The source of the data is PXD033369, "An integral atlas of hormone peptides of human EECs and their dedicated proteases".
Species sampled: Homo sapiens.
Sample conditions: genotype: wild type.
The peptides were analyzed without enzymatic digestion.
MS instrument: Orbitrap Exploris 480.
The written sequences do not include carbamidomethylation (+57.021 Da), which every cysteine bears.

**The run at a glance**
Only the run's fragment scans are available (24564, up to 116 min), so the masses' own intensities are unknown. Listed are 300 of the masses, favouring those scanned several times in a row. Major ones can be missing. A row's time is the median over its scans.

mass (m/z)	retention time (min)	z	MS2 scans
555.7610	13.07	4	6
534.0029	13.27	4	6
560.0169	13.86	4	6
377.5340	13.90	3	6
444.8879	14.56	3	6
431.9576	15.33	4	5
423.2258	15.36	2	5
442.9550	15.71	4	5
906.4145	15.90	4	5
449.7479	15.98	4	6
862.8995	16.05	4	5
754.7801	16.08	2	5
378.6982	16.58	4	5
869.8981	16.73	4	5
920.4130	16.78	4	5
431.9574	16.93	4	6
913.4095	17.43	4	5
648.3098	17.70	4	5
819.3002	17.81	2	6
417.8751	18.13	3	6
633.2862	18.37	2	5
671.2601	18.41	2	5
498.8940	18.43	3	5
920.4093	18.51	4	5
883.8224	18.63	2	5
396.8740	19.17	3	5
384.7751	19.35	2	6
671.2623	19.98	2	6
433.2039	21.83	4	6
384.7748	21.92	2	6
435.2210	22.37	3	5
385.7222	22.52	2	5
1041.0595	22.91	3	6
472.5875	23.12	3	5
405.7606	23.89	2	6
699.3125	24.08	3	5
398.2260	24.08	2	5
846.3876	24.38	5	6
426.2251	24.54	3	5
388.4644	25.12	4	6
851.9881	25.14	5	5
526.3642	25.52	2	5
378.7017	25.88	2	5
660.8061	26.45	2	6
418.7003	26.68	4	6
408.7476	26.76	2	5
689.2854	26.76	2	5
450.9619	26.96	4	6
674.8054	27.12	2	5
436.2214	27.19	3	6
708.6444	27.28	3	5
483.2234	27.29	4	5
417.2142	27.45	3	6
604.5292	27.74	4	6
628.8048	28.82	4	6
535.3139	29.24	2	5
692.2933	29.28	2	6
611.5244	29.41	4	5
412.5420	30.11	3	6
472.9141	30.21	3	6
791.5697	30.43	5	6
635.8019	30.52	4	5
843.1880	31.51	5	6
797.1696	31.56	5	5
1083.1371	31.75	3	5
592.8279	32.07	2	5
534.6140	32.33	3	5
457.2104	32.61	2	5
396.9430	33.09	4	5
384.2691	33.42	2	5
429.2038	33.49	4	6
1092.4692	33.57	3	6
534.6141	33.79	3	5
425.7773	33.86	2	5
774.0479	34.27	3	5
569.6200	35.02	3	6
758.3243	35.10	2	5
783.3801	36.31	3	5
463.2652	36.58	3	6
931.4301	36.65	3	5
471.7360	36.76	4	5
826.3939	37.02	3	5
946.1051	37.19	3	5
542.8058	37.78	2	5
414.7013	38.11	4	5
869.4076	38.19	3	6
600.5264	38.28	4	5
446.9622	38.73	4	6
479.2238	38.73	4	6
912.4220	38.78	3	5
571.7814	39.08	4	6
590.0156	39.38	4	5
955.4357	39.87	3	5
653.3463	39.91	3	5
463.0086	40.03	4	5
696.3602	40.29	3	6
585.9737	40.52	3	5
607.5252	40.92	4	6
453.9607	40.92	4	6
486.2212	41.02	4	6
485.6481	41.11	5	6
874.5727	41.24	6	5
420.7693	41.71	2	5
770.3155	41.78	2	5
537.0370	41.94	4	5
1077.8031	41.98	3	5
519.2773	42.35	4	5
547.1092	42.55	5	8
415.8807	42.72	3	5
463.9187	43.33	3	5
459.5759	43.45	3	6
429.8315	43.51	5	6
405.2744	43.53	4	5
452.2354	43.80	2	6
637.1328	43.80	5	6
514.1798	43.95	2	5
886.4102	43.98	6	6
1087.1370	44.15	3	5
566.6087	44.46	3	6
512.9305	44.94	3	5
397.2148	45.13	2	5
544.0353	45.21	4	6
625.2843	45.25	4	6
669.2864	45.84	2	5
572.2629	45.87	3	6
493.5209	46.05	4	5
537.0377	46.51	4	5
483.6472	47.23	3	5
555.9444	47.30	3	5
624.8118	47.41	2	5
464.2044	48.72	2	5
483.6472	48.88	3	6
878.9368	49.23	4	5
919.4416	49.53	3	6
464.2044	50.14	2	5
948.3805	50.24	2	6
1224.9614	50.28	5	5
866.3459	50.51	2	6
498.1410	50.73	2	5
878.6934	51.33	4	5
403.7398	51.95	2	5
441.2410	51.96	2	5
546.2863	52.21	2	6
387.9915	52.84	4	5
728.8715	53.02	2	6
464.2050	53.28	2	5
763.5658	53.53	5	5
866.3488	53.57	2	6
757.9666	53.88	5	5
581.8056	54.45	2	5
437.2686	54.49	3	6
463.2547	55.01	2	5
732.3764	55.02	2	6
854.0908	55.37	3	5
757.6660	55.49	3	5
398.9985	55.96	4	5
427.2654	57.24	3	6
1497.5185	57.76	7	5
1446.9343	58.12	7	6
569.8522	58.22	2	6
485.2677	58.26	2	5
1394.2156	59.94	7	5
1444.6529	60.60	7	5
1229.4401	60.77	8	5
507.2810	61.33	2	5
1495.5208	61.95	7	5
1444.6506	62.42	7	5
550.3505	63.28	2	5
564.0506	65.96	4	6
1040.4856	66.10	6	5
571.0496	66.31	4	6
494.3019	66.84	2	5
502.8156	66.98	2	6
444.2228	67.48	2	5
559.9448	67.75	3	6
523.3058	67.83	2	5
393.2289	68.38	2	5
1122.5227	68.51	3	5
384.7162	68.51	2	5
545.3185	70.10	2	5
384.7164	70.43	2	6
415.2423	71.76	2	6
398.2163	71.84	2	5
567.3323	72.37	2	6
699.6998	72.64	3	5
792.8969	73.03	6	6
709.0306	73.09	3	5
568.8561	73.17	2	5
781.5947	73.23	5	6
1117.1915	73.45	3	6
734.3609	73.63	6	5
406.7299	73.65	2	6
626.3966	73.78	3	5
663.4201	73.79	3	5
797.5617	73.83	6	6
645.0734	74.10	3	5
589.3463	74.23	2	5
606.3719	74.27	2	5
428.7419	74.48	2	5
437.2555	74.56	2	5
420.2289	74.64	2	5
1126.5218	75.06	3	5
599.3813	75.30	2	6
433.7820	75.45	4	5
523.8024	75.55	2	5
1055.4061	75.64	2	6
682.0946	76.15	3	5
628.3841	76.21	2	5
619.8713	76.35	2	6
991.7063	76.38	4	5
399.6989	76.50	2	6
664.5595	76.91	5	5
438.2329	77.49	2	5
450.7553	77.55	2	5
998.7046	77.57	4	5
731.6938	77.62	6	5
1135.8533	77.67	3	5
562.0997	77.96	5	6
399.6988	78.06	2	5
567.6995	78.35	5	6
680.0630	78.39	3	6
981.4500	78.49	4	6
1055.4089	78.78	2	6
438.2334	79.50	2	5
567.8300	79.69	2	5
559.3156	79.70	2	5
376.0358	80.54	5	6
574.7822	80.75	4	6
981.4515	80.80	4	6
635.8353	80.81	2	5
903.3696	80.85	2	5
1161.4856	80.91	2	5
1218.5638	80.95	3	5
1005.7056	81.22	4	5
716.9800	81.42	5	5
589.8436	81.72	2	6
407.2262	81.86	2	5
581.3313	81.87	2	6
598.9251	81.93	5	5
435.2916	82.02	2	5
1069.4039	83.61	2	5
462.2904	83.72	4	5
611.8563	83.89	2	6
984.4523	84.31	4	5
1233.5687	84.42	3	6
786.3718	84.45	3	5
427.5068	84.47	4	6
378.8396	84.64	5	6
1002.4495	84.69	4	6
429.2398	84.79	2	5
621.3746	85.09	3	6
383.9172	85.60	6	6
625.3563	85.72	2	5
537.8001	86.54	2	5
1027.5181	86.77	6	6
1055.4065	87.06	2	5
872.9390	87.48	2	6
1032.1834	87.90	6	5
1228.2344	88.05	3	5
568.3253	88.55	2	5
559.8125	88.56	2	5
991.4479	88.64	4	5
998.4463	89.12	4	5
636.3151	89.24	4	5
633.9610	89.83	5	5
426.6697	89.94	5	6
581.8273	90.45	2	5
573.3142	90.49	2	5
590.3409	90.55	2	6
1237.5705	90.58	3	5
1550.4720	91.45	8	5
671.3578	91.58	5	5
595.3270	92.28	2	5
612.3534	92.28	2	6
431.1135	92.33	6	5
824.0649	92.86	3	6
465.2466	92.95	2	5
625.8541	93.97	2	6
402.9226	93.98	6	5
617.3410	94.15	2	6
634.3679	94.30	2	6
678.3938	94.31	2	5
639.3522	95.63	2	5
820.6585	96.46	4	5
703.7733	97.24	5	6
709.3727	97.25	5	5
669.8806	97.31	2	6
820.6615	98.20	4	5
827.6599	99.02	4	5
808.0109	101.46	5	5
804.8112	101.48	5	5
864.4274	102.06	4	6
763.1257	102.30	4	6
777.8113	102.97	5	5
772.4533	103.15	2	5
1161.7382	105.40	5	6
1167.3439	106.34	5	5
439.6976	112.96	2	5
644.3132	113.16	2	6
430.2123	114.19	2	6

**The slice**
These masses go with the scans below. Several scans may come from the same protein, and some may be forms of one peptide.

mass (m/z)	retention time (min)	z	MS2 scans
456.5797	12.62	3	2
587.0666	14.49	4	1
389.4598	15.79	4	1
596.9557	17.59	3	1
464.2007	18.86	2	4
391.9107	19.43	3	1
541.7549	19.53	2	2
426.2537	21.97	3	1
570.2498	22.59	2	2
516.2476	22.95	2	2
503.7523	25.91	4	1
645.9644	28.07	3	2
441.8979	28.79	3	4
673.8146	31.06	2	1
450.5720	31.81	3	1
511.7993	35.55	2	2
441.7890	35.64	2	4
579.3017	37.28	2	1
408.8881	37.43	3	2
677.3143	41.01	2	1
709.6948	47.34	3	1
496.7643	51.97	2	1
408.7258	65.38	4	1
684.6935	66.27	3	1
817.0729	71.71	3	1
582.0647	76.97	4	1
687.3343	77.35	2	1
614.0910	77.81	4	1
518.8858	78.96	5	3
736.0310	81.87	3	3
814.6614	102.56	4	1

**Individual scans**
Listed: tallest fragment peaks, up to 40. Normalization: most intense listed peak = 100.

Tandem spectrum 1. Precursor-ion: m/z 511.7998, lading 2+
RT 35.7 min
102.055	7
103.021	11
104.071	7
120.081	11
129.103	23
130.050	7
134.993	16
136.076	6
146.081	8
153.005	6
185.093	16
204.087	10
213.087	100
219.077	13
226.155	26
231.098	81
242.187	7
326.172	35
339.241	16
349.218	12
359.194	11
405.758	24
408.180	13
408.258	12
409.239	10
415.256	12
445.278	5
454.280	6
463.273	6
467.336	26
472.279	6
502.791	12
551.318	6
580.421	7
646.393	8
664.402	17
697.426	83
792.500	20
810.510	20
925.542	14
Suggested sequence: PDLPKLKPD (confidence 99%)
Source protein: Albumin (ALB, P02769, Bos taurus), a common contaminant
Peak labels:
102.055	7 unknown
103.021	11 unknown
104.071	7 unknown
120.081	11 unknown
129.103	23 unknown
130.050	7 unknown
134.993	16 unknown
136.076	6 unknown
146.081	8 unknown
153.005	6 unknown
185.093	16 a2
204.087	10 unknown
213.087	100 b2
219.077	13 unknown
226.155	26 internal PK
231.098	81 y2
242.187	7 internal KL
326.172	35 b3
339.241	16 internal LPK
349.218	12 y6²⁺
359.194	11 y3
405.758	24 y7²⁺
408.180	13 unknown
408.258	12 unknown
409.239	10 unknown
415.256	12 unknown
445.278	5 b8²⁺
454.280	6 unknown
463.273	6 y8²⁺
467.336	26 internal PKLK
472.279	6 y4
502.791	12 p-H2O²⁺
551.318	6 b5
580.421	7 unknown
646.393	8 b6-H2O
664.402	17 b6
697.426	83 y6
792.500	20 b7
810.510	20 y7
925.542	14 y8

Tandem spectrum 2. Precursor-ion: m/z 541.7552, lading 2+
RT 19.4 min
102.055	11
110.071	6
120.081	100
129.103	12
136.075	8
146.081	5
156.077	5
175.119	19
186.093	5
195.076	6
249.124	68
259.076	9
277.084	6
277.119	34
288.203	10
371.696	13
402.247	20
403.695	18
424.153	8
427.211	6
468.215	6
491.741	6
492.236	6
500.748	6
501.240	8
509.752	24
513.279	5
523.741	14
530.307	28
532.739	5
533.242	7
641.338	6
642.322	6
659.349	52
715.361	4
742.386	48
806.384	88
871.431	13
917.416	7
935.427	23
Suggested sequence: FEM(+15.99)EQNLR (confidence 99%)
Source protein: Keratin, type I cytoskeletal 9 (KRT9, P35527) (or a close relative), a common contaminant
Peak labels:
102.055	11 Imm-E
110.071	6 unknown
120.081	100 Imm-F
129.103	12 unknown
136.075	8 unknown
146.081	5 unknown
156.077	5 unknown
175.119	19 y1
186.093	5 unknown
195.076	6 unknown
249.124	68 a2
259.076	9 internal EM(+15.99)-H2O
277.084	6 internal EM(+15.99)
277.119	34 b2
288.203	10 y2
371.696	13 y6-CH4SO²⁺
402.247	20 y3
403.695	18 y6²⁺
424.153	8 b3
427.211	6 unknown
468.215	6 y7²⁺
491.741	6 unknown
492.236	6 unknown
500.748	6 unknown
501.240	8 unknown
509.752	24 p-CH4SO²⁺
513.279	5 y4-NH3
523.741	14 unknown
530.307	28 y4
532.739	5 unknown
533.242	7 p-NH3²⁺
641.338	6 y5-H2O
642.322	6 y5-NH3
659.349	52 y5
715.361	4 unknown
742.386	48 y6-CH4SO
806.384	88 y6
871.431	13 y7-CH4SO
917.416	7 y7-H2O
935.427	23 y7

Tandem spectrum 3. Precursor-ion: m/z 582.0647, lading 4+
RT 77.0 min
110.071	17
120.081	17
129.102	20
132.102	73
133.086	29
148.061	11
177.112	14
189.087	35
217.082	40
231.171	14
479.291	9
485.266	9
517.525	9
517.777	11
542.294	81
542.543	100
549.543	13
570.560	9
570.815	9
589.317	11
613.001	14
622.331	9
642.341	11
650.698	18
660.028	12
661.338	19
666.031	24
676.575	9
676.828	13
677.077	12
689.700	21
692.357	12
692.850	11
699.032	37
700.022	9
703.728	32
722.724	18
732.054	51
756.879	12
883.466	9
Suggested sequence: SEIAHRFKDLGEEHFKGLVL (confidence 90%)
Source protein: Albumin (ALB, P02769, Bos taurus), a common contaminant
Peak labels:
110.071	17 Imm-H
120.081	17 Imm-F
129.102	20 unknown
132.102	73 y1
133.086	29 unknown
148.061	11 unknown
177.112	14 unknown
189.087	35 a2
217.082	40 b2
231.171	14 y2
479.291	9 unknown
485.266	9 b8²⁺
517.525	9 unknown
517.777	11 unknown
542.294	81 unknown
542.543	100 unknown
549.543	13 unknown
570.560	9 unknown
570.815	9 unknown
589.317	11 unknown
613.001	14 unknown
622.331	9 unknown
642.341	11 unknown
650.698	18 unknown
660.028	12 unknown
661.338	19 b17³⁺
666.031	24 y17³⁺
676.575	9 unknown
676.828	13 unknown
677.077	12 unknown
689.700	21 unknown
692.357	12 b12²⁺
692.850	11 unknown
699.032	37 b18³⁺
700.022	9 unknown
703.728	32 y18³⁺
722.724	18 unknown
732.054	51 b19³⁺
756.879	12 b13²⁺
883.466	9 unknown

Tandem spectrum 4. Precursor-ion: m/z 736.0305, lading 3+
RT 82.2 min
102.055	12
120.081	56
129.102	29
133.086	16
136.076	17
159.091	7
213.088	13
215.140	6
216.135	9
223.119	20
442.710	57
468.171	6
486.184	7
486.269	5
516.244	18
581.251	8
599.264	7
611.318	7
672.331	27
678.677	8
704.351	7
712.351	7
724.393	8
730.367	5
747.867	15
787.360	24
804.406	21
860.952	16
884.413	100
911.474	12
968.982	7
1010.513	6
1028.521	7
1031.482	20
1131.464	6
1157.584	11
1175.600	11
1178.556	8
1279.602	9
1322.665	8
Suggested sequence: DGPDTLLSKTFFPDGEDRPV (confidence 99%)
Source protein: Peptide YY (PYY, P10082)
Peak labels:
102.055	12 Imm-E
120.081	56 Imm-F
129.102	29 unknown
133.086	16 unknown
136.076	17 unknown
159.091	7 unknown
213.088	13 internal PD
215.140	6 y2
216.135	9 internal SK
223.119	20 unknown
442.710	57 y8²⁺
468.171	6 b5-H2O
486.184	7 b5
486.269	5 y4
516.244	18 y9²⁺
581.251	8 b6-H2O
599.264	7 b6
611.318	7 unknown
672.331	27 y6
678.677	8 y18³⁺
704.351	7 y12²⁺
712.351	7 b7
724.393	8 unknown
730.367	5 unknown
747.867	15 y13²⁺
787.360	24 y7
804.406	21 y14²⁺
860.952	16 y15²⁺
884.413	100 y8
911.474	12 y16²⁺
968.982	7 y17²⁺
1010.513	6 b10-H2O
1028.521	7 b10
1031.482	20 y9
1131.464	6 unknown
1157.584	11 b11-H2O
1175.600	11 b11
1178.556	8 y10
1279.602	9 y11
1322.665	8 b12

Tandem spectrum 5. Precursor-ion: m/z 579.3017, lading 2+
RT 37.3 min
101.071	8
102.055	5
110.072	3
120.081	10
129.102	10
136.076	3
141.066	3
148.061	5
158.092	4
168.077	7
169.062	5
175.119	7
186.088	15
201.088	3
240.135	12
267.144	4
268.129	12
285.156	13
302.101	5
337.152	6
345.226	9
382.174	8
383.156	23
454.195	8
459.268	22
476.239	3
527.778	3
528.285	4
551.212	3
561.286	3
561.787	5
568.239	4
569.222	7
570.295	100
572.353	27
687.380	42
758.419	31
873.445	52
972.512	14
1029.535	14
Suggested sequence: QGVDADINGLR (confidence 99%)
Source protein: Keratin, type I cytoskeletal 9 (KRT9, P35527) (or a close relative), a common contaminant
Peak labels:
101.071	8 a1
102.055	5 unknown
110.072	3 unknown
120.081	10 unknown
129.102	10 unknown
136.076	3 unknown
141.066	3 unknown
148.061	5 unknown
158.092	4 a2
168.077	7 b2-H2O
169.062	5 b2-NH3
175.119	7 y1
186.088	15 b2
201.088	3 unknown
240.135	12 unknown
267.144	4 b3-H2O
268.129	12 b3-NH3
285.156	13 b3
302.101	5 internal DAD
337.152	6 unknown
345.226	9 y3
382.174	8 b4-H2O
383.156	23 b4-NH3
454.195	8 b5-NH3
459.268	22 y4
476.239	3 unknown
527.778	3 unknown
528.285	4 unknown
551.212	3 unknown
561.286	3 unknown
561.787	5 unknown
568.239	4 b6-H2O
569.222	7 b6-NH3
570.295	100 p-H2O²⁺
572.353	27 y5
687.380	42 y6
758.419	31 y7
873.445	52 y8
972.512	14 y9
1029.535	14 y10

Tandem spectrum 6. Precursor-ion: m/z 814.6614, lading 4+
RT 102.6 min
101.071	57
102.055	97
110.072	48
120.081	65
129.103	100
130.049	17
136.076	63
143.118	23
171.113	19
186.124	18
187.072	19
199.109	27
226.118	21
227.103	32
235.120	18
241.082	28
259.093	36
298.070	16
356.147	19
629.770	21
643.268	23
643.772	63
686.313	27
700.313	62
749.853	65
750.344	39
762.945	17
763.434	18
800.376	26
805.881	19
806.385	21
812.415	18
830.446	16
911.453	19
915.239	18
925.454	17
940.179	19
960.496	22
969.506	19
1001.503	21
Suggested sequence: unknown

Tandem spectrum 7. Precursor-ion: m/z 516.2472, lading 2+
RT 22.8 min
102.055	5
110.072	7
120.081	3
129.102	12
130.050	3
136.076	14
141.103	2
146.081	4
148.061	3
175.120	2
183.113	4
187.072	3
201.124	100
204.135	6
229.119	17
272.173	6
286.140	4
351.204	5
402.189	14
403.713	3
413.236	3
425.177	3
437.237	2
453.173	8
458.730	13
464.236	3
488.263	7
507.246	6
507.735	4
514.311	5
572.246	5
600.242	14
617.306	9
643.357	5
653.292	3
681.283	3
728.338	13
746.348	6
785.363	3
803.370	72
Suggested sequence: DLGEEHFKG (confidence 99%)
Source protein: Albumin (ALB, P02769, Bos taurus), a common contaminant
Peak labels:
102.055	5 Imm-E
110.072	7 Imm-H
120.081	3 Imm-F
129.102	12 unknown
130.050	3 unknown
136.076	14 unknown
141.103	2 unknown
146.081	4 unknown
148.061	3 unknown
175.120	2 unknown
183.113	4 unknown
187.072	3 internal GE
201.124	100 a2
204.135	6 y2
229.119	17 b2
272.173	6 unknown
286.140	4 b3
351.204	5 y3
402.189	14 y7²⁺
403.713	3 unknown
413.236	3 unknown
425.177	3 unknown
437.237	2 unknown
453.173	8 internal GEEH
458.730	13 y8²⁺
464.236	3 unknown
488.263	7 y4
507.246	6 unknown
507.735	4 p-NH3²⁺
514.311	5 unknown
572.246	5 unknown
600.242	14 unknown
617.306	9 y5
643.357	5 unknown
653.292	3 a6
681.283	3 b6
728.338	13 y6-H2O
746.348	6 y6
785.363	3 y7-H2O
803.370	72 y7

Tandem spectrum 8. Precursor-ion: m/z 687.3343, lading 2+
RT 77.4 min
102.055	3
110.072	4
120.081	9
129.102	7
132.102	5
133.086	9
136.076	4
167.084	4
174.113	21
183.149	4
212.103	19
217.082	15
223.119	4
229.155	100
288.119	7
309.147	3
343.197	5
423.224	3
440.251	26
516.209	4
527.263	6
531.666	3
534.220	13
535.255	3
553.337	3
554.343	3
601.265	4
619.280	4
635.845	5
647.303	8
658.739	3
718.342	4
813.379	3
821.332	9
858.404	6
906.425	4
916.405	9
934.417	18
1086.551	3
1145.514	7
Suggested sequence: TDAPSFSDIPNPI (confidence 99%)
Source protein: Alpha-S1-casein (CSN1S1, P02662, Bos taurus), a common contaminant
Peak labels:
102.055	3 unknown
110.072	4 unknown
120.081	9 Imm-F
129.102	7 unknown
132.102	5 y1
133.086	9 unknown
136.076	4 unknown
167.084	4 unknown
174.113	21 unknown
183.149	4 unknown
212.103	19 internal PN
217.082	15 b2
223.119	4 unknown
229.155	100 y2
288.119	7 b3
309.147	3 unknown
343.197	5 y3
423.224	3 y4-NH3
440.251	26 y4
516.209	4 unknown
527.263	6 unknown
531.666	3 unknown
534.220	13 internal PSFSD
535.255	3 unknown
553.337	3 y5
554.343	3 unknown
601.265	4 b6-H2O
619.280	4 b6
635.845	5 unknown
647.303	8 internal PSFSDI
658.739	3 unknown
718.342	4 unknown
813.379	3 unknown
821.332	9 b8
858.404	6 unknown
906.425	4 a9
916.405	9 b9-H2O
934.417	18 b9
1086.551	3 y10
1145.514	7 b11

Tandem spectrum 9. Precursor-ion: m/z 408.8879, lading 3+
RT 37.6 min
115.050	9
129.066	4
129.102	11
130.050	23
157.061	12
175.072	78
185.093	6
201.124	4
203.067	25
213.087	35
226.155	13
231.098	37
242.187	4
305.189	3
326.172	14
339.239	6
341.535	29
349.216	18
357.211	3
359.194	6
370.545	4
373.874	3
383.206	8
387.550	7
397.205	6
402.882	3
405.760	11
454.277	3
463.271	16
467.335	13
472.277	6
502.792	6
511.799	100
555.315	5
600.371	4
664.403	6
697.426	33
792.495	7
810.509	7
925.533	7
Compared with scan 1, this peptide measures about 202.06 Da heavier. Recurring here: scan 1's y3, y4, y6, y6²⁺, y7, y7²⁺, y8 and y8²⁺.
Suggested sequence: DSPDLPKLKPD (confidence 99%)
Source protein: Albumin (ALB, P02769, Bos taurus), a common contaminant
Peak labels:
115.050	9 unknown
129.066	4 unknown
129.102	11 unknown
130.050	23 unknown
157.061	12 unknown
175.072	78 a2
185.093	6 internal SP
201.124	4 unknown
203.067	25 b2
213.087	35 y2-H2O
226.155	13 internal PK
231.098	37 y2
242.187	4 internal KL
305.189	3 unknown
326.172	14 internal PDL
339.239	6 internal LPK
341.535	29 y9³⁺
349.216	18 y6²⁺
357.211	3 unknown
359.194	6 y3
370.545	4 y10³⁺
373.874	3 unknown
383.206	8 unknown
387.550	7 unknown
397.205	6 unknown
402.882	3 p-H2O³⁺
405.760	11 y7²⁺
454.277	3 unknown
463.271	16 y8²⁺
467.335	13 internal PKLK
472.277	6 y4
502.792	6 y9-H2O²⁺
511.799	100 y9²⁺
555.315	5 y10²⁺
600.371	4 y5
664.403	6 internal PDLPKL
697.426	33 y6
792.495	7 y7-H2O
810.509	7 y7
925.533	7 y8

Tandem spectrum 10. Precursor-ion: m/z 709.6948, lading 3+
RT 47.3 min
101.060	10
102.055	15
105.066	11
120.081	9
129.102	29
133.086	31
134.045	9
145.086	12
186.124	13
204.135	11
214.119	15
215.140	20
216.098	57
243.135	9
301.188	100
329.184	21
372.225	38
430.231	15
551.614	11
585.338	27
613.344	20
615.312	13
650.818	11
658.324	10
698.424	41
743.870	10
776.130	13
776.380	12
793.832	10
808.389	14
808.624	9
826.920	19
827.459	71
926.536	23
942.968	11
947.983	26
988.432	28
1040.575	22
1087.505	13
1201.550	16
Suggested sequence: SQLTGQNSGDVNVEINVAPGK (confidence 99%)
Source protein: Keratin, type I cytoskeletal 9 (KRT9, P35527) (or a close relative), a common contaminant
Peak labels:
101.060	10 unknown
102.055	15 Imm-E
105.066	11 unknown
120.081	9 unknown
129.102	29 y1-H2O
133.086	31 unknown
134.045	9 unknown
145.086	12 unknown
186.124	13 y2-H2O
204.135	11 y2
214.119	15 internal VN
215.140	20 internal LT
216.098	57 b2
243.135	9 internal EI
301.188	100 y3
329.184	21 b3
372.225	38 y4
430.231	15 b4
551.614	11 unknown
585.338	27 y6
613.344	20 unknown
615.312	13 b6
650.818	11 unknown
658.324	10 unknown
698.424	41 y7
743.870	10 unknown
776.130	13 unknown
776.380	12 unknown
793.832	10 unknown
808.389	14 unknown
808.624	9 unknown
826.920	19 unknown
827.459	71 y8
926.536	23 y9
942.968	11 unknown
947.983	26 y19-NH3²⁺
988.432	28 b10
1040.575	22 y10
1087.505	13 b11
1201.550	16 b12

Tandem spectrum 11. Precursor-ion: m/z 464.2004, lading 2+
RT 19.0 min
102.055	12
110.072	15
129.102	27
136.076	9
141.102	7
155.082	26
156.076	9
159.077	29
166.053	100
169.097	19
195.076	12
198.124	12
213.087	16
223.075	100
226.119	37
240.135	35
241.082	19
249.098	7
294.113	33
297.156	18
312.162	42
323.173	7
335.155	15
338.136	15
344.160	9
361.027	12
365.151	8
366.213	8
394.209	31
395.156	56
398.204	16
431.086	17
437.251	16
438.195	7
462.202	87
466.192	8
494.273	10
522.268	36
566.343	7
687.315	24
Suggested sequence: (-17.03)-QEPGAPAAGM(+15.99) (confidence 99%)
Source protein: Carboxypeptidase E (CPE, P16870)
Peak labels:
102.055	12 Imm-E
110.072	15 unknown
129.102	27 unknown
136.076	9 unknown
141.102	7 internal AP-CO
155.082	26 internal PG
156.076	9 unknown
159.077	29 y2-CH4SO
166.053	100 y1
169.097	19 internal AP
195.076	12 unknown
198.124	12 unknown
213.087	16 a2
223.075	100 y2
226.119	37 internal PGA
240.135	35 internal APA
241.082	19 b2
249.098	7 unknown
294.113	33 y3
297.156	18 internal GAPA
312.162	42 unknown
323.173	7 internal PGAP
335.155	15 unknown
338.136	15 b3
344.160	9 unknown
361.027	12 unknown
365.151	8 y4
366.213	8 unknown
394.209	31 internal PGAPA
395.156	56 b4
398.204	16 y5-CH4SO
431.086	17 unknown
437.251	16 unknown
438.195	7 unknown
462.202	87 y5
466.192	8 b5
494.273	10 unknown
522.268	36 unknown
566.343	7 unknown
687.315	24 y8

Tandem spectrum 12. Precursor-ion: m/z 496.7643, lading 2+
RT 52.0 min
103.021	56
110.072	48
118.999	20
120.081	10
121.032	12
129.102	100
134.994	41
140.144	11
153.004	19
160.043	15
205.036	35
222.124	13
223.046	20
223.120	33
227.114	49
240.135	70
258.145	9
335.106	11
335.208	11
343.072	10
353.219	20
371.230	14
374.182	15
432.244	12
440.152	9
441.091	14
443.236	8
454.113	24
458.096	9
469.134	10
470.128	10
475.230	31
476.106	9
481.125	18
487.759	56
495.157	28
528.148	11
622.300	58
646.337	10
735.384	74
Suggested sequence: EKLFTFHA (confidence 99%)
Source protein: Albumin (ALB, P02769, Bos taurus), a common contaminant
Peak labels:
103.021	56 unknown
110.072	48 Imm-H
118.999	20 unknown
120.081	10 Imm-F
121.032	12 unknown
129.102	100 unknown
134.994	41 unknown
140.144	11 unknown
153.004	19 unknown
160.043	15 unknown
205.036	35 unknown
222.124	13 unknown
223.046	20 unknown
223.120	33 unknown
227.114	49 y2
240.135	70 b2-H2O
258.145	9 b2
335.106	11 unknown
335.208	11 unknown
343.072	10 unknown
353.219	20 b3-H2O
371.230	14 b3
374.182	15 y3
432.244	12 y7²⁺
440.152	9 unknown
441.091	14 unknown
443.236	8 b7-H2O²⁺
454.113	24 unknown
458.096	9 unknown
469.134	10 unknown
470.128	10 unknown
475.230	31 y4
476.106	9 unknown
481.125	18 unknown
487.759	56 p-H2O²⁺
495.157	28 unknown
528.148	11 unknown
622.300	58 y5
646.337	10 unknown
735.384	74 y6

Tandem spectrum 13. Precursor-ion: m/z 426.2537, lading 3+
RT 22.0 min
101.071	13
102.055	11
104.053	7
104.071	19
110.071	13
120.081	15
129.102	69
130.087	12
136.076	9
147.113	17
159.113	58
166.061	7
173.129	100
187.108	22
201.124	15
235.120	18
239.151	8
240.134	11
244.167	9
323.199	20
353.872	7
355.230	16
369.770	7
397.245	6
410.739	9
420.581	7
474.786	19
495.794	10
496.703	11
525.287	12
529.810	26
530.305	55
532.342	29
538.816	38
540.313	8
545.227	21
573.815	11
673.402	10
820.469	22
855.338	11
Suggested sequence: SIQKFGERALK (confidence 99%)
Source protein: Albumin (ALB, P02769, Bos taurus), a common contaminant
Peak labels:
101.071	13 Imm-Q
102.055	11 Imm-E
104.053	7 unknown
104.071	19 unknown
110.071	13 unknown
120.081	15 Imm-F
129.102	69 y1-H2O
130.087	12 y1-NH3
136.076	9 unknown
147.113	17 y1
159.113	58 unknown
166.061	7 unknown
173.129	100 a2
187.108	22 unknown
201.124	15 b2
235.120	18 unknown
239.151	8 unknown
240.134	11 unknown
244.167	9 unknown
323.199	20 unknown
353.872	7 unknown
355.230	16 unknown
369.770	7 unknown
397.245	6 unknown
410.739	9 y7²⁺
420.581	7 p-NH3³⁺
474.786	19 y8²⁺
495.794	10 unknown
496.703	11 unknown
525.287	12 unknown
529.810	26 y9-H2O²⁺
530.305	55 y9-NH3²⁺
532.342	29 unknown
538.816	38 y9²⁺
540.313	8 unknown
545.227	21 unknown
573.815	11 unknown
673.402	10 y6
820.469	22 y7
855.338	11 unknown

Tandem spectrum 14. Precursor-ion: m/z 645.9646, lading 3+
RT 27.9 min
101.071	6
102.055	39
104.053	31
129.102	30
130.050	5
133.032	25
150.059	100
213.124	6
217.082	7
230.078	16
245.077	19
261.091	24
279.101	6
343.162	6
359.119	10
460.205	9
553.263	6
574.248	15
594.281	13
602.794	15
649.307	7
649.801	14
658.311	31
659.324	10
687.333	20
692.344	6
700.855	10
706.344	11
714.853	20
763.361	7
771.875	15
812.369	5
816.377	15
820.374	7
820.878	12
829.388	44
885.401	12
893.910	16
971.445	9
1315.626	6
Suggested sequence: DSKENIEKNEQINDEM (confidence 99%)
Source protein: Secretogranin-2 (SCG2, P13521)
Peak labels:
101.071	6 Imm-Q
102.055	39 Imm-E
104.053	31 Imm-M
129.102	30 unknown
130.050	5 unknown
133.032	25 unknown
150.059	100 y1
213.124	6 unknown
217.082	7 internal DE-CO
230.078	16 internal ND
245.077	19 internal DE
261.091	24 y2-H2O
279.101	6 y2
343.162	6 internal IND
359.119	10 internal NDE
460.205	9 b4
553.263	6 unknown
574.248	15 b5
594.281	13 b10²⁺
602.794	15 unknown
649.307	7 b11-H2O²⁺
649.801	14 b11-NH3²⁺
658.311	31 b11²⁺
659.324	10 unknown
687.333	20 b6
692.344	6 unknown
700.855	10 unknown
706.344	11 b12-NH3²⁺
714.853	20 b12²⁺
763.361	7 b13-NH3²⁺
771.875	15 b13²⁺
812.369	5 unknown
816.377	15 b7
820.374	7 unknown
820.878	12 b14-NH3²⁺
829.388	44 b14²⁺
885.401	12 b15-NH3²⁺
893.910	16 b15²⁺
971.445	9 unknown
1315.626	6 b11

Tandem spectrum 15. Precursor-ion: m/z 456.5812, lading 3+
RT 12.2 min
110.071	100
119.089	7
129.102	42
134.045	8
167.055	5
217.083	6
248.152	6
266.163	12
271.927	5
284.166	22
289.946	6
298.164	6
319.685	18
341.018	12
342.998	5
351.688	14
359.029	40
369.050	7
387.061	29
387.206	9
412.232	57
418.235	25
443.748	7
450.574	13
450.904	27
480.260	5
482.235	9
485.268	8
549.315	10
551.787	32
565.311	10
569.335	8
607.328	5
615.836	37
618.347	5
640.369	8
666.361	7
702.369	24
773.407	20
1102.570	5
Suggested sequence: HKSEIAHRFKD (confidence 99%)
Source protein: Albumin (ALB, P02769, Bos taurus), a common contaminant
Peak labels:
110.071	100 Imm-H
119.089	7 unknown
129.102	42 unknown
134.045	8 y1
167.055	5 unknown
217.083	6 internal SE
248.152	6 b2-H2O
266.163	12 b2
271.927	5 unknown
284.166	22 unknown
289.946	6 unknown
298.164	6 b5²⁺
319.685	18 unknown
341.018	12 unknown
342.998	5 unknown
351.688	14 y5²⁺
359.029	40 unknown
369.050	7 unknown
387.061	29 unknown
387.206	9 y6²⁺
412.232	57 unknown
418.235	25 unknown
443.748	7 y7²⁺
450.574	13 p-H2O³⁺
450.904	27 p-NH3³⁺
480.260	5 b8²⁺
482.235	9 b4
485.268	8 unknown
549.315	10 unknown
551.787	32 y9²⁺
565.311	10 y4
569.335	8 internal HRFK
607.328	5 y10-NH3²⁺
615.836	37 y10²⁺
618.347	5 unknown
640.369	8 unknown
666.361	7 b6
702.369	24 y5
773.407	20 y6
1102.570	5 y9

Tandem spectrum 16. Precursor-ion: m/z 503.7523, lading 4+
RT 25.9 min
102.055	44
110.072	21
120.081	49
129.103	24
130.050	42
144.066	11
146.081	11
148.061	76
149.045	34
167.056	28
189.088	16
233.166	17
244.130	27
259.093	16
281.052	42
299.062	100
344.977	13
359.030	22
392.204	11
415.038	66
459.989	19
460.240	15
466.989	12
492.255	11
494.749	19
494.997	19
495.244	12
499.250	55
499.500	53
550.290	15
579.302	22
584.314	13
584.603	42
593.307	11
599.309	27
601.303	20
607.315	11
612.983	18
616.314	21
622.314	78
Suggested sequence: DTHKSEIAHRFKDLGEE (confidence 90%)
Source protein: Albumin (ALB, P02769, Bos taurus), a common contaminant
Peak labels:
102.055	44 Imm-E
110.072	21 Imm-H
120.081	49 Imm-F
129.103	24 unknown
130.050	42 y1-H2O
144.066	11 unknown
146.081	11 unknown
148.061	76 y1
149.045	34 unknown
167.056	28 unknown
189.088	16 a2
233.166	17 unknown
244.130	27 internal KD
259.093	16 y2-H2O
281.052	42 unknown
299.062	100 unknown
344.977	13 unknown
359.030	22 unknown
392.204	11 unknown
415.038	66 unknown
459.989	19 unknown
460.240	15 unknown
466.989	12 unknown
492.255	11 unknown
494.749	19 unknown
494.997	19 unknown
495.244	12 unknown
499.250	55 p-H2O⁴⁺
499.500	53 p-NH3⁴⁺
550.290	15 unknown
579.302	22 b15³⁺
584.314	13 unknown
584.603	42 unknown
593.307	11 unknown
599.309	27 y15³⁺
601.303	20 y10²⁺
607.315	11 unknown
612.983	18 unknown
616.314	21 unknown
622.314	78 b16³⁺

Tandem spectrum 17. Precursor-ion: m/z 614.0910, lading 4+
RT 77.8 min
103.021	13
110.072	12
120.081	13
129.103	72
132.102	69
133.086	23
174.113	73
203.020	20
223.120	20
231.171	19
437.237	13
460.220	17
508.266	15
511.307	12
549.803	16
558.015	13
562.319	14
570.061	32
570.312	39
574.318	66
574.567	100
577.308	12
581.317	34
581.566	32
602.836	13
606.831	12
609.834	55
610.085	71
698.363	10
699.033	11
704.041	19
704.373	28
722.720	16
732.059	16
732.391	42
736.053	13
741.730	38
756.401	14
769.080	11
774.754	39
Relative to scan 3, the neutral mass is about 128.11 Da heavier. The peaks in common include that scan's y1 and y2. Moved by the same mass, divided by the ion's charge: that scan's b12²⁺ to 756.401 (b13²⁺ here), b17³⁺ to 704.041 (b18³⁺ here), b18³⁺ to 741.730 (b19³⁺ here), b19³⁺ to 774.754 (b20³⁺ here).
Suggested sequence: KSEIAHRFKDLGEEHFKGLVL (confidence 90%)
Source protein: Albumin (ALB, P02769, Bos taurus), a common contaminant
Peak labels:
103.021	13 unknown
110.072	12 Imm-H
120.081	13 Imm-F
129.103	72 unknown
132.102	69 y1
133.086	23 unknown
174.113	73 unknown
203.020	20 unknown
223.120	20 unknown
231.171	19 y2
437.237	13 unknown
460.220	17 unknown
508.266	15 unknown
511.307	12 unknown
549.803	16 unknown
558.015	13 unknown
562.319	14 unknown
570.061	32 unknown
570.312	39 unknown
574.318	66 unknown
574.567	100 unknown
577.308	12 unknown
581.317	34 unknown
581.566	32 unknown
602.836	13 unknown
606.831	12 b10²⁺
609.834	55 p-NH3⁴⁺
610.085	71 p-NH3⁴⁺ 13C
698.363	10 unknown
699.033	11 unknown
704.041	19 b18³⁺
704.373	28 b18³⁺ 13C
722.720	16 unknown
732.059	16 unknown
732.391	42 unknown
736.053	13 unknown
741.730	38 b19³⁺
756.401	14 b13²⁺
769.080	11 unknown
774.754	39 b20³⁺

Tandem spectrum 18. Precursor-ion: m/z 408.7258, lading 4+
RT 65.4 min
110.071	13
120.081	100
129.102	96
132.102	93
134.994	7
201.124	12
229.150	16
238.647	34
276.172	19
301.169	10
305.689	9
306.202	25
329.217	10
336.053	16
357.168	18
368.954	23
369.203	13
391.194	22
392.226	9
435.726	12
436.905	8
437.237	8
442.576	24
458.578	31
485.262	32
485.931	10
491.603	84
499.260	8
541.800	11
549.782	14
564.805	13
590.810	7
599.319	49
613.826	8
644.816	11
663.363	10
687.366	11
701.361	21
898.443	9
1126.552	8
Suggested sequence: FKDLGEEHFKGLVL (confidence 90%)
Source protein: Albumin (ALB, P02769, Bos taurus), a common contaminant
Peak labels:
110.071	13 Imm-H
120.081	100 Imm-F
129.102	96 unknown
132.102	93 y1
134.994	7 unknown
201.124	12 unknown
229.150	16 unknown
238.647	34 unknown
276.172	19 b2
301.169	10 unknown
305.689	9 unknown
306.202	25 unknown
329.217	10 unknown
336.053	16 unknown
357.168	18 unknown
368.954	23 unknown
369.203	13 unknown
391.194	22 b3
392.226	9 unknown
435.726	12 unknown
436.905	8 unknown
437.237	8 unknown
442.576	24 unknown
458.578	31 unknown
485.262	32 unknown
485.931	10 unknown
491.603	84 unknown
499.260	8 unknown
541.800	11 unknown
549.782	14 unknown
564.805	13 y10²⁺
590.810	7 unknown
599.319	49 unknown
613.826	8 unknown
644.816	11 b11²⁺
663.363	10 unknown
687.366	11 unknown
701.361	21 b12²⁺
898.443	9 unknown
1126.552	8 unknown

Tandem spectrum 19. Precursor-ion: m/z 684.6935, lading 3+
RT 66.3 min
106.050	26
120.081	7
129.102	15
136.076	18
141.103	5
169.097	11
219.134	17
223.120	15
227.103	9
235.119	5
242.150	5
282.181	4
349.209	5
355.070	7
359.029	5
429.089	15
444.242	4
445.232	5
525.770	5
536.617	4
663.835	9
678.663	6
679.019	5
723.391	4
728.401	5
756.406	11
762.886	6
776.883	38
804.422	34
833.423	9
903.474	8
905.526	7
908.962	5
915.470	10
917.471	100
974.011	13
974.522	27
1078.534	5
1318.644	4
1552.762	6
Suggested sequence: APIPHDGNLYPRLYPELS (confidence 90%)
Source protein: Syntenin-1 (SDCBP, O00560)
Peak labels:
106.050	26 y1
120.081	7 unknown
129.102	15 unknown
136.076	18 Imm-Y
141.103	5 a2
169.097	11 b2
219.134	17 y2
223.120	15 unknown
227.103	9 internal PE
235.119	5 internal PH
242.150	5 unknown
282.181	4 b3
349.209	5 unknown
355.070	7 unknown
359.029	5 unknown
429.089	15 unknown
444.242	4 unknown
445.232	5 y4
525.770	5 unknown
536.617	4 unknown
663.835	9 unknown
678.663	6 unknown
679.019	5 p-NH3³⁺
723.391	4 unknown
728.401	5 unknown
756.406	11 internal PRLYPE
762.886	6 unknown
776.883	38 unknown
804.422	34 b14²⁺
833.423	9 unknown
903.474	8 unknown
905.526	7 unknown
908.962	5 b16-NH3²⁺
915.470	10 b9
917.471	100 b16²⁺
974.011	13 b17²⁺
974.522	27 unknown
1078.534	5 b10
1318.644	4 unknown
1552.762	6 unknown

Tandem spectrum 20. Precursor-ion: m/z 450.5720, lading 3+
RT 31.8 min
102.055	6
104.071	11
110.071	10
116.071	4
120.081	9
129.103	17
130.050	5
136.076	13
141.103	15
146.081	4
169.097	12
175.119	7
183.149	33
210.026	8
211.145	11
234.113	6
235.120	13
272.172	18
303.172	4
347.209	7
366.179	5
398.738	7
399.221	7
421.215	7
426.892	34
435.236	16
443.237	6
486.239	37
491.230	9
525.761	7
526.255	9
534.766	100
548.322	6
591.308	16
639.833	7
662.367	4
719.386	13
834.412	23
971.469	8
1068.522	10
Suggested sequence: APIPHDGNLYPR (confidence 99%)
Source protein: Syntenin-1 (SDCBP, O00560)
Peak labels:
102.055	6 unknown
104.071	11 unknown
110.071	10 Imm-H
116.071	4 unknown
120.081	9 unknown
129.103	17 unknown
130.050	5 unknown
136.076	13 Imm-Y
141.103	15 a2
146.081	4 unknown
169.097	12 b2
175.119	7 y1
183.149	33 internal PI-CO
210.026	8 unknown
211.145	11 internal PI
234.113	6 unknown
235.120	13 internal PH
272.172	18 y2
303.172	4 unknown
347.209	7 unknown
366.179	5 unknown
398.738	7 unknown
399.221	7 unknown
421.215	7 unknown
426.892	34 y11³⁺
435.236	16 y3
443.237	6 unknown
486.239	37 y8²⁺
491.230	9 unknown
525.761	7 y9-H2O²⁺
526.255	9 y9-NH3²⁺
534.766	100 y9²⁺
548.322	6 y4
591.308	16 y10²⁺
639.833	7 y11²⁺
662.367	4 y5
719.386	13 y6
834.412	23 y7
971.469	8 y8
1068.522	10 y9

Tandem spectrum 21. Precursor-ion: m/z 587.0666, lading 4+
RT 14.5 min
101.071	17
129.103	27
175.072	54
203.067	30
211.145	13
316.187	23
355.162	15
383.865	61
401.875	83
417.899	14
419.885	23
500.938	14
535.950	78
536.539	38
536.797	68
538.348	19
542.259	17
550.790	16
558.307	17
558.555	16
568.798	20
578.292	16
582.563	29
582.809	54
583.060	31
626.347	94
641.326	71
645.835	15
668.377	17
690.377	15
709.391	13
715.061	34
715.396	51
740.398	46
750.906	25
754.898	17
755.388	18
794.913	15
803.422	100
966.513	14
Suggested sequence: DSPNKVVPEQPSRKDHSKPIS (confidence 90%)
Source protein: Trans-Golgi network integral membrane protein 2 (TGOLN2, O43493)
Peak labels:
101.071	17 Imm-Q
129.103	27 unknown
175.072	54 a2
203.067	30 b2
211.145	13 internal PI
316.187	23 y3
355.162	15 internal PEQ
383.865	61 unknown
401.875	83 unknown
417.899	14 y11³⁺
419.885	23 unknown
500.938	14 unknown
535.950	78 y14³⁺
536.539	38 unknown
536.797	68 unknown
538.348	19 unknown
542.259	17 b5
550.790	16 unknown
558.307	17 y20⁴⁺
558.555	16 y20⁴⁺ 13C
568.798	20 unknown
578.292	16 unknown
582.563	29 p-H2O⁴⁺
582.809	54 p-NH3⁴⁺
583.060	31 p-NH3⁴⁺ 13C
626.347	94 y11²⁺
641.326	71 b6
645.835	15 unknown
668.377	17 y6
690.377	15 y12²⁺
709.391	13 unknown
715.061	34 y19³⁺
715.396	51 y19³⁺ 13C
740.398	46 b7
750.906	25 unknown
754.898	17 y13²⁺
755.388	18 unknown
794.913	15 y14-NH3²⁺
803.422	100 y14²⁺
966.513	14 unknown

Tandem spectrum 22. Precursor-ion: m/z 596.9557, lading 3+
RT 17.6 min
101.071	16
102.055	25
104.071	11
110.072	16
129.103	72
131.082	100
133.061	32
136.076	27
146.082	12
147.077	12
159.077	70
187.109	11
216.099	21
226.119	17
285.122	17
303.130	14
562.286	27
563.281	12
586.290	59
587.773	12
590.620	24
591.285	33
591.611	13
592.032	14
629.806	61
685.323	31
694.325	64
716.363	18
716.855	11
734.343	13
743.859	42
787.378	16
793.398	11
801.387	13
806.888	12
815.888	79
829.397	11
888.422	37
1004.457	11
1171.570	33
Suggested sequence: SAGSVESPSVSSTHRVSD (confidence 90%)
Source protein: Insulin-like growth factor-binding protein 3 (IGFBP3, P17936)
Peak labels:
101.071	16 unknown
102.055	25 Imm-E
104.071	11 unknown
110.072	16 Imm-H
129.103	72 unknown
131.082	100 a2
133.061	32 unknown
136.076	27 unknown
146.082	12 unknown
147.077	12 unknown
159.077	70 b2
187.109	11 internal SV
216.099	21 b3
226.119	17 unknown
285.122	17 b4-H2O
303.130	14 b4
562.286	27 unknown
563.281	12 unknown
586.290	59 y11²⁺
587.773	12 unknown
590.620	24 unknown
591.285	33 unknown
591.611	13 unknown
592.032	14 unknown
629.806	61 y12²⁺
685.323	31 y13-H2O²⁺
694.325	64 y13²⁺
716.363	18 unknown
716.855	11 unknown
734.343	13 unknown
743.859	42 y14²⁺
787.378	16 y15²⁺
793.398	11 unknown
801.387	13 y7
806.888	12 y16-H2O²⁺
815.888	79 y16²⁺
829.397	11 unknown
888.422	37 y8
1004.457	11 unknown
1171.570	33 y11

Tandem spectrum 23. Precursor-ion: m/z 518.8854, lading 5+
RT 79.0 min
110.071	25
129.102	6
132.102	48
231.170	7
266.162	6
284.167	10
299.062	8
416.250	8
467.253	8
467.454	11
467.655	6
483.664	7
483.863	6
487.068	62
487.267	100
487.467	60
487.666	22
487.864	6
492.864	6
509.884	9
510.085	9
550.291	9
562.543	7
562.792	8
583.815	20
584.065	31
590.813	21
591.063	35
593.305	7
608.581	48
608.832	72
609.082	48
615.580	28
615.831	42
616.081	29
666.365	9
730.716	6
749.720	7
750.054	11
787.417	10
Against scan 17, the neutral mass is about 137.06 Da heavier. Shared peaks include scan 17's y1 and y2. Shifted by that mass, divided by the ion's charge: scan 17's b18³⁺ to 749.720 (b19³⁺ here), b19³⁺ to 787.417 (b20³⁺ here).
Suggested sequence: HKSEIAHRFKDLGEEHFKGLVL (confidence 90%)
Source protein: Albumin (ALB, P02769, Bos taurus), a common contaminant
Peak labels:
110.071	25 Imm-H
129.102	6 unknown
132.102	48 y1
231.170	7 y2
266.162	6 b2
284.167	10 unknown
299.062	8 unknown
416.250	8 unknown
467.253	8 unknown
467.454	11 unknown
467.655	6 unknown
483.664	7 unknown
483.863	6 unknown
487.068	62 unknown
487.267	100 unknown
487.467	60 unknown
487.666	22 unknown
487.864	6 unknown
492.864	6 unknown
509.884	9 unknown
510.085	9 unknown
550.291	9 b14³⁺
562.543	7 unknown
562.792	8 unknown
583.815	20 unknown
584.065	31 unknown
590.813	21 unknown
591.063	35 unknown
593.305	7 b15³⁺
608.581	48 unknown
608.832	72 b10-H2O²⁺
609.082	48 unknown
615.580	28 unknown
615.831	42 unknown
616.081	29 unknown
666.365	9 b6
730.716	6 b18³⁺
749.720	7 b19³⁺
750.054	11 b19³⁺ 13C
787.417	10 b20³⁺

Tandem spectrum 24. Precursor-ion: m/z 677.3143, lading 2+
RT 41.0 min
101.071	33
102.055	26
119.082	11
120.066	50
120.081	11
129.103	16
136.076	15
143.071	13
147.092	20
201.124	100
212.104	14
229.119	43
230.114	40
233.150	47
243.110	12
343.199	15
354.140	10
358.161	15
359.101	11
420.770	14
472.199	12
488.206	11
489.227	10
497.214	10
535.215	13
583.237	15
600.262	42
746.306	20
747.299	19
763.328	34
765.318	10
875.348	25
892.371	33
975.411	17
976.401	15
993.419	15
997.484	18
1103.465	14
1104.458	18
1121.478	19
Suggested sequence: DIENQYETQIT (confidence 99%)
Source protein: Keratin, type I cytoskeletal 9 (KRT9, P35527) (or a close relative), a common contaminant
Peak labels:
101.071	33 Imm-Q
102.055	26 y1-H2O
119.082	11 unknown
120.066	50 y1
120.081	11 unknown
129.103	16 unknown
136.076	15 Imm-Y
143.071	13 unknown
147.092	20 unknown
201.124	100 a2
212.104	14 internal TQ-H2O
229.119	43 b2
230.114	40 internal TQ
233.150	47 y2
243.110	12 internal NQ
343.199	15 y3-H2O
354.140	10 unknown
358.161	15 b3
359.101	11 unknown
420.770	14 unknown
472.199	12 unknown
488.206	11 unknown
489.227	10 unknown
497.214	10 unknown
535.215	13 internal ENQY
583.237	15 b5-NH3
600.262	42 b5
746.306	20 b6-NH3
747.299	19 unknown
763.328	34 b6
765.318	10 unknown
875.348	25 b7-NH3
892.371	33 b7
975.411	17 b8-H2O
976.401	15 b8-NH3
993.419	15 b8
997.484	18 unknown
1103.465	14 b9-H2O
1104.458	18 b9-NH3
1121.478	19 b9

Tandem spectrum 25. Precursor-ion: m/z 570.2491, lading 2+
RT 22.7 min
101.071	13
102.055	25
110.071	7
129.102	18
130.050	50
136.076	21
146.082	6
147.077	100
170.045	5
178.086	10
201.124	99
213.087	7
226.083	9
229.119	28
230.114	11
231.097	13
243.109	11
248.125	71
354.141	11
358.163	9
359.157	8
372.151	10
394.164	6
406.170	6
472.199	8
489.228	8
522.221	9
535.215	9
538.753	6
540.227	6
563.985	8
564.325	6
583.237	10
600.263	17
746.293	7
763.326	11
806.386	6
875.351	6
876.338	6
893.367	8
Relative to scan 24, the neutral mass is about 214.13 Da lighter. Recurring here: scan 24's b2, b3, b5 and b6.
Suggested sequence: DIENQYETQ (confidence 98%)
Source protein: Keratin, type I cytoskeletal 9 (KRT9, P35527) (or a close relative), a common contaminant
Peak labels:
101.071	13 Imm-Q
102.055	25 Imm-E
110.071	7 unknown
129.102	18 unknown
130.050	50 y1-NH3
136.076	21 Imm-Y
146.082	6 unknown
147.077	100 y1
170.045	5 unknown
178.086	10 unknown
201.124	99 a2
213.087	7 unknown
226.083	9 unknown
229.119	28 b2
230.114	11 y2-H2O
231.097	13 y2-NH3
243.109	11 internal NQ
248.125	71 y2
354.141	11 internal ENQ-H2O
358.163	9 b3
359.157	8 y3-H2O
372.151	10 internal ENQ
394.164	6 internal YET
406.170	6 internal NQY
472.199	8 b4
489.228	8 unknown
522.221	9 y4-H2O
535.215	9 internal ENQY
538.753	6 unknown
540.227	6 y4
563.985	8 unknown
564.325	6 unknown
583.237	10 b5-NH3
600.263	17 b5
746.293	7 b6-NH3
763.326	11 b6
806.386	6 unknown
875.351	6 b7-NH3
876.338	6 unknown
893.367	8 y7-H2O

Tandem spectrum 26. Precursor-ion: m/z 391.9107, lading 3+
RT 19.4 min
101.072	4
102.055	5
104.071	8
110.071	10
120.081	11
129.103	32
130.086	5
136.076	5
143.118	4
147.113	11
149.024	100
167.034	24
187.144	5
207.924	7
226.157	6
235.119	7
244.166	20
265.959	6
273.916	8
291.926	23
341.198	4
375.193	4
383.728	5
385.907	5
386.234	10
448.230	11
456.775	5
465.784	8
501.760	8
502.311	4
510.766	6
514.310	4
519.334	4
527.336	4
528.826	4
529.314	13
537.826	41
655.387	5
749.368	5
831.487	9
Suggested sequence: VARLSQKFPK (confidence 99%)
Source protein: Albumin (ALB, P02769, Bos taurus), a common contaminant
Peak labels:
101.072	4 Imm-Q
102.055	5 unknown
104.071	8 unknown
110.071	10 unknown
120.081	11 Imm-F
129.103	32 y1-H2O
130.086	5 y1-NH3
136.076	5 unknown
143.118	4 a2
147.113	11 y1
149.024	100 unknown
167.034	24 unknown
187.144	5 unknown
207.924	7 unknown
226.157	6 y2-H2O
235.119	7 unknown
244.166	20 y2
265.959	6 unknown
273.916	8 unknown
291.926	23 unknown
341.198	4 unknown
375.193	4 unknown
383.728	5 b7-NH3²⁺
385.907	5 p-H2O³⁺
386.234	10 p-NH3³⁺
448.230	11 unknown
456.775	5 b8-H2O²⁺
465.784	8 b8²⁺
501.760	8 unknown
502.311	4 y8²⁺
510.766	6 unknown
514.310	4 b9²⁺
519.334	4 y4
527.336	4 b5
528.826	4 y9-H2O²⁺
529.314	13 y9-NH3²⁺
537.826	41 y9²⁺
655.387	5 b6
749.368	5 unknown
831.487	9 unknown

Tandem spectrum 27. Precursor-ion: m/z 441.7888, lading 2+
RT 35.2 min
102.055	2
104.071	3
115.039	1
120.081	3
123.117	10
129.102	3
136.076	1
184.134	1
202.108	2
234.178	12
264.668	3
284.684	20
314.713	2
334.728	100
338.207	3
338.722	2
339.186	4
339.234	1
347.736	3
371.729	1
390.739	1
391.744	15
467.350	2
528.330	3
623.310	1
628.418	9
Suggested sequence: unknown

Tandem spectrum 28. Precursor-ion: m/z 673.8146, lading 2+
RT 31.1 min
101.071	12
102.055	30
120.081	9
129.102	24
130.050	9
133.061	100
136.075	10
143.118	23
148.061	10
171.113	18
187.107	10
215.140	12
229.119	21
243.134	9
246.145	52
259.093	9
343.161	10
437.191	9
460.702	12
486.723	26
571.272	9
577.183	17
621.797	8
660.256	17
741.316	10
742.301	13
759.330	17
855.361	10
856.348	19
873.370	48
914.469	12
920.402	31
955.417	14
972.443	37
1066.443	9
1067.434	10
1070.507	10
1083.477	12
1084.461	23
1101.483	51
Suggested sequence: TGQNSGDVNVEIN (confidence 99%)
Source protein: Keratin, type I cytoskeletal 9 (KRT9, P35527) (or a close relative), a common contaminant
Peak labels:
101.071	12 Imm-Q
102.055	30 Imm-E
120.081	9 unknown
129.102	24 unknown
130.050	9 unknown
133.061	100 y1
136.075	10 unknown
143.118	23 unknown
148.061	10 unknown
171.113	18 unknown
187.107	10 unknown
215.140	12 internal EI-CO
229.119	21 y2-NH3
243.134	9 internal EI
246.145	52 y2
259.093	9 unknown
343.161	10 internal NVE
437.191	9 unknown
460.702	12 unknown
486.723	26 unknown
571.272	9 y5-NH3
577.183	17 unknown
621.797	8 unknown
660.256	17 b7
741.316	10 b8-H2O
742.301	13 b8-NH3
759.330	17 b8
855.361	10 b9-H2O
856.348	19 b9-NH3
873.370	48 b9
914.469	12 unknown
920.402	31 unknown
955.417	14 b10-NH3
972.443	37 b10
1066.443	9 unknown
1067.434	10 unknown
1070.507	10 unknown
1083.477	12 b11-H2O
1084.461	23 b11-NH3
1101.483	51 b11

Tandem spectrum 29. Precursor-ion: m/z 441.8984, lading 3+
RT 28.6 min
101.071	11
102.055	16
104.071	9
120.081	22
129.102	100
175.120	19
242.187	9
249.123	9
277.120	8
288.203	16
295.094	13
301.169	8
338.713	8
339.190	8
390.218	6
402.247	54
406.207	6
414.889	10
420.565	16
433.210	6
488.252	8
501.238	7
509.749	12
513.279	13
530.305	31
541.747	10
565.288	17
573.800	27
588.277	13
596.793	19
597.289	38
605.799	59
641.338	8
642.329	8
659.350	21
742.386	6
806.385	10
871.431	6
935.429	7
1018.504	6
Compared with scan 2, this peptide measures about 241.18 Da heavier. The peaks in common include scan 2's y1, y2, y3, y4, y5, y6 and y7.
Suggested sequence: IKFEM(+15.99)EQNLR (confidence 99%)
Source protein: Keratin, type I cytoskeletal 9 (KRT9, P35527) (or a close relative), a common contaminant
Peak labels:
101.071	11 Imm-Q
102.055	16 Imm-E
104.071	9 unknown
120.081	22 Imm-F
129.102	100 unknown
175.120	19 y1
242.187	9 b2
249.123	9 internal FE-CO
277.120	8 internal FE
288.203	16 y2
295.094	13 unknown
301.169	8 unknown
338.713	8 unknown
339.190	8 unknown
390.218	6 unknown
402.247	54 y3
406.207	6 unknown
414.889	10 unknown
420.565	16 p-CH4SO³⁺
433.210	6 unknown
488.252	8 unknown
501.238	7 unknown
509.749	12 y8-CH4SO²⁺
513.279	13 y4-NH3
530.305	31 y4
541.747	10 y8²⁺
565.288	17 unknown
573.800	27 y9-CH4SO²⁺
588.277	13 unknown
596.793	19 y9-H2O²⁺
597.289	38 y9-NH3²⁺
605.799	59 y9²⁺
641.338	8 y5-H2O
642.329	8 y5-NH3
659.350	21 y5
742.386	6 y6-CH4SO
806.385	10 y6
871.431	6 y7-CH4SO
935.429	7 y7
1018.504	6 y8-CH4SO

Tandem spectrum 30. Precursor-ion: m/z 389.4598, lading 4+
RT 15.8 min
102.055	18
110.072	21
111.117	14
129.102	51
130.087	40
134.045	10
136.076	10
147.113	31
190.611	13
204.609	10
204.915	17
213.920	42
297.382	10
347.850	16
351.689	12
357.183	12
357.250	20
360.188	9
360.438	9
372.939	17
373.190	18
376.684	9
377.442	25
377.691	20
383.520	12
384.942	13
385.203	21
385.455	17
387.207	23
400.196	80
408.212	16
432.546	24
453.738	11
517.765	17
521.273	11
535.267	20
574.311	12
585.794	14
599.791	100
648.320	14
Suggested sequence: NRHIDRNYEPLK (confidence 99%)
Source protein: Epidermal growth factor receptor kinase substrate 8 (EPS8, Q12929)
Peak labels:
102.055	18 Imm-E
110.072	21 Imm-H
111.117	14 unknown
129.102	51 y1-H2O
130.087	40 y1-NH3
134.045	10 unknown
136.076	10 Imm-Y
147.113	31 y1
190.611	13 unknown
204.609	10 b3²⁺
204.915	17 unknown
213.920	42 unknown
297.382	10 unknown
347.850	16 unknown
351.689	12 unknown
357.183	12 b8³⁺
357.250	20 y3
360.188	9 unknown
360.438	9 unknown
372.939	17 unknown
373.190	18 unknown
376.684	9 unknown
377.442	25 unknown
377.691	20 unknown
383.520	12 unknown
384.942	13 unknown
385.203	21 p-NH3⁴⁺
385.455	17 p-NH3⁴⁺ 13C
387.207	23 unknown
400.196	80 b9³⁺
408.212	16 b3
432.546	24 b10³⁺
453.738	11 b7²⁺
517.765	17 y8²⁺
521.273	11 unknown
535.267	20 b8²⁺
574.311	12 y9²⁺
585.794	14 unknown
599.791	100 b9²⁺
648.320	14 b10²⁺

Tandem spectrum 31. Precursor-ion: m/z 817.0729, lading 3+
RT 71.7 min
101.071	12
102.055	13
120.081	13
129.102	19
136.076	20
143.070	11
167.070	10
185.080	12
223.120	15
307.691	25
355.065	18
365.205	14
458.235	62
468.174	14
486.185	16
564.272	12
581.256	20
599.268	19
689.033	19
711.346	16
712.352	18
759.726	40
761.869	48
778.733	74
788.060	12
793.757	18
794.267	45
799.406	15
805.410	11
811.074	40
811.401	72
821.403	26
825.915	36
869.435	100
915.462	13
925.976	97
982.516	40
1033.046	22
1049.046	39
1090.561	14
Compared with scan 4, this peptide measures about 243.13 Da heavier. Recurring here: that scan's b5, b6 and b7. Moved by the same mass, divided by the ion's charge: that scan's y6 to 915.462 (y8 here), y8²⁺ to 564.272 (y10²⁺ here), y12²⁺ to 825.915 (y14²⁺ here), y13²⁺ to 869.435 (y15²⁺ here), y14²⁺ to 925.976 (y16²⁺ here).
Suggested sequence: DGPDTLLSKTFFPDGEDRPVRS (confidence 99%)
Source protein: Peptide YY (PYY, P10082)
Peak labels:
101.071	12 unknown
102.055	13 Imm-E
120.081	13 Imm-F
129.102	19 unknown
136.076	20 unknown
143.070	11 unknown
167.070	10 unknown
185.080	12 unknown
223.120	15 unknown
307.691	25 y5²⁺
355.065	18 unknown
365.205	14 y6²⁺
458.235	62 y8²⁺
468.174	14 b5-H2O
486.185	16 b5
564.272	12 y10²⁺
581.256	20 b6-H2O
599.268	19 b6
689.033	19 unknown
711.346	16 y12²⁺
712.352	18 b7
759.726	40 y20³⁺
761.869	48 y13²⁺
778.733	74 y21³⁺
788.060	12 unknown
793.757	18 unknown
794.267	45 unknown
799.406	15 unknown
805.410	11 unknown
811.074	40 p-H2O³⁺
811.401	72 p-NH3³⁺
821.403	26 unknown
825.915	36 y14²⁺
869.435	100 y15²⁺
915.462	13 y8
925.976	97 y16²⁺
982.516	40 y17²⁺
1033.046	22 y18²⁺
1049.046	39 unknown
1090.561	14 y19²⁺

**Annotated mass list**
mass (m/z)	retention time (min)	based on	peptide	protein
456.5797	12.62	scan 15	HKSEIAHRFKD	ALB of Bos taurus, a contaminant
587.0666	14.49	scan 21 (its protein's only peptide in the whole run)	DSPNKVVPEQPSRKDHSKPIS	TGOLN2 (rests on one peptide)
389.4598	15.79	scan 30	NRHIDRNYEPLK	EPS8
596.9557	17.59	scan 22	SAGSVESPSVSSTHRVSD	IGFBP3
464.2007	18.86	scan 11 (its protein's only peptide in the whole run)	(-17.03)-QEPGAPAAGM(+15.99)	CPE (rests on one peptide)
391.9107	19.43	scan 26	VARLSQKFPK	ALB of Bos taurus, a contaminant
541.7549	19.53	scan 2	FEM(+15.99)EQNLR	KRT9 (or a close relative), a contaminant
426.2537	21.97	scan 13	SIQKFGERALK	ALB of Bos taurus, a contaminant
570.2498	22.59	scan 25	DIENQYETQ	KRT9 (or a close relative), a contaminant
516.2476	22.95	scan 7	DLGEEHFKG	ALB of Bos taurus, a contaminant
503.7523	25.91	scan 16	DTHKSEIAHRFKDLGEE	ALB of Bos taurus, a contaminant
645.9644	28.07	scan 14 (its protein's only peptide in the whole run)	DSKENIEKNEQINDEM	SCG2 (rests on one peptide)
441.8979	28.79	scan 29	IKFEM(+15.99)EQNLR	KRT9 (or a close relative), a contaminant
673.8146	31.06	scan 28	TGQNSGDVNVEIN	KRT9 (or a close relative), a contaminant
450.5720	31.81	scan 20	APIPHDGNLYPR	SDCBP
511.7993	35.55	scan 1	PDLPKLKPD	ALB of Bos taurus, a contaminant
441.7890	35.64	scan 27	unknown	-
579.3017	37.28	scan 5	QGVDADINGLR	KRT9 (or a close relative), a contaminant
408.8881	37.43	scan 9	DSPDLPKLKPD	ALB of Bos taurus, a contaminant
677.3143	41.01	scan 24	DIENQYETQIT	KRT9 (or a close relative), a contaminant
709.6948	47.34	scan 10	SQLTGQNSGDVNVEINVAPGK	KRT9 (or a close relative), a contaminant
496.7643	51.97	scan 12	EKLFTFHA	ALB of Bos taurus, a contaminant
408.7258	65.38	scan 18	FKDLGEEHFKGLVL	ALB of Bos taurus, a contaminant
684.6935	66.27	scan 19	APIPHDGNLYPRLYPELS	SDCBP
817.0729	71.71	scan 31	DGPDTLLSKTFFPDGEDRPVRS	PYY
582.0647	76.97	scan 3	SEIAHRFKDLGEEHFKGLVL	ALB of Bos taurus, a contaminant
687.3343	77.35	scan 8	TDAPSFSDIPNPI	CSN1S1 of Bos taurus, a contaminant
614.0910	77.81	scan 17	KSEIAHRFKDLGEEHFKGLVL	ALB of Bos taurus, a contaminant
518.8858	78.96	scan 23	HKSEIAHRFKDLGEEHFKGLVL	ALB of Bos taurus, a contaminant
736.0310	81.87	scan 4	DGPDTLLSKTFFPDGEDRPV	PYY
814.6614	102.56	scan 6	unknown	-

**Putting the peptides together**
- Scans 1, 3, 7, 9, 12, 13, 15, 16, 17, 18, 23 and 26: 12 peptides of Albumin (ALB, P02769, Bos taurus), a common contaminant. These scans cover residues 25-48, 132-142, 225-235, 239-248 and 527-534 of its 607 residues.
- Scans 2, 5, 10, 24, 25, 28 and 29: 7 peptides of Keratin, type I cytoskeletal 9 (KRT9, P35527), a common contaminant. These scans cover residues 241-261, 297-317 and 340-350 of its 623 residues.
- Scans 4 and 31: 2 peptides of Peptide YY (PYY, P10082). These scans cover residues 68-89 of its 97 residues.
- Scans 19 and 20: 2 peptides of Syntenin-1 (SDCBP, O00560). These scans cover residues 37-54 of its 298 residues.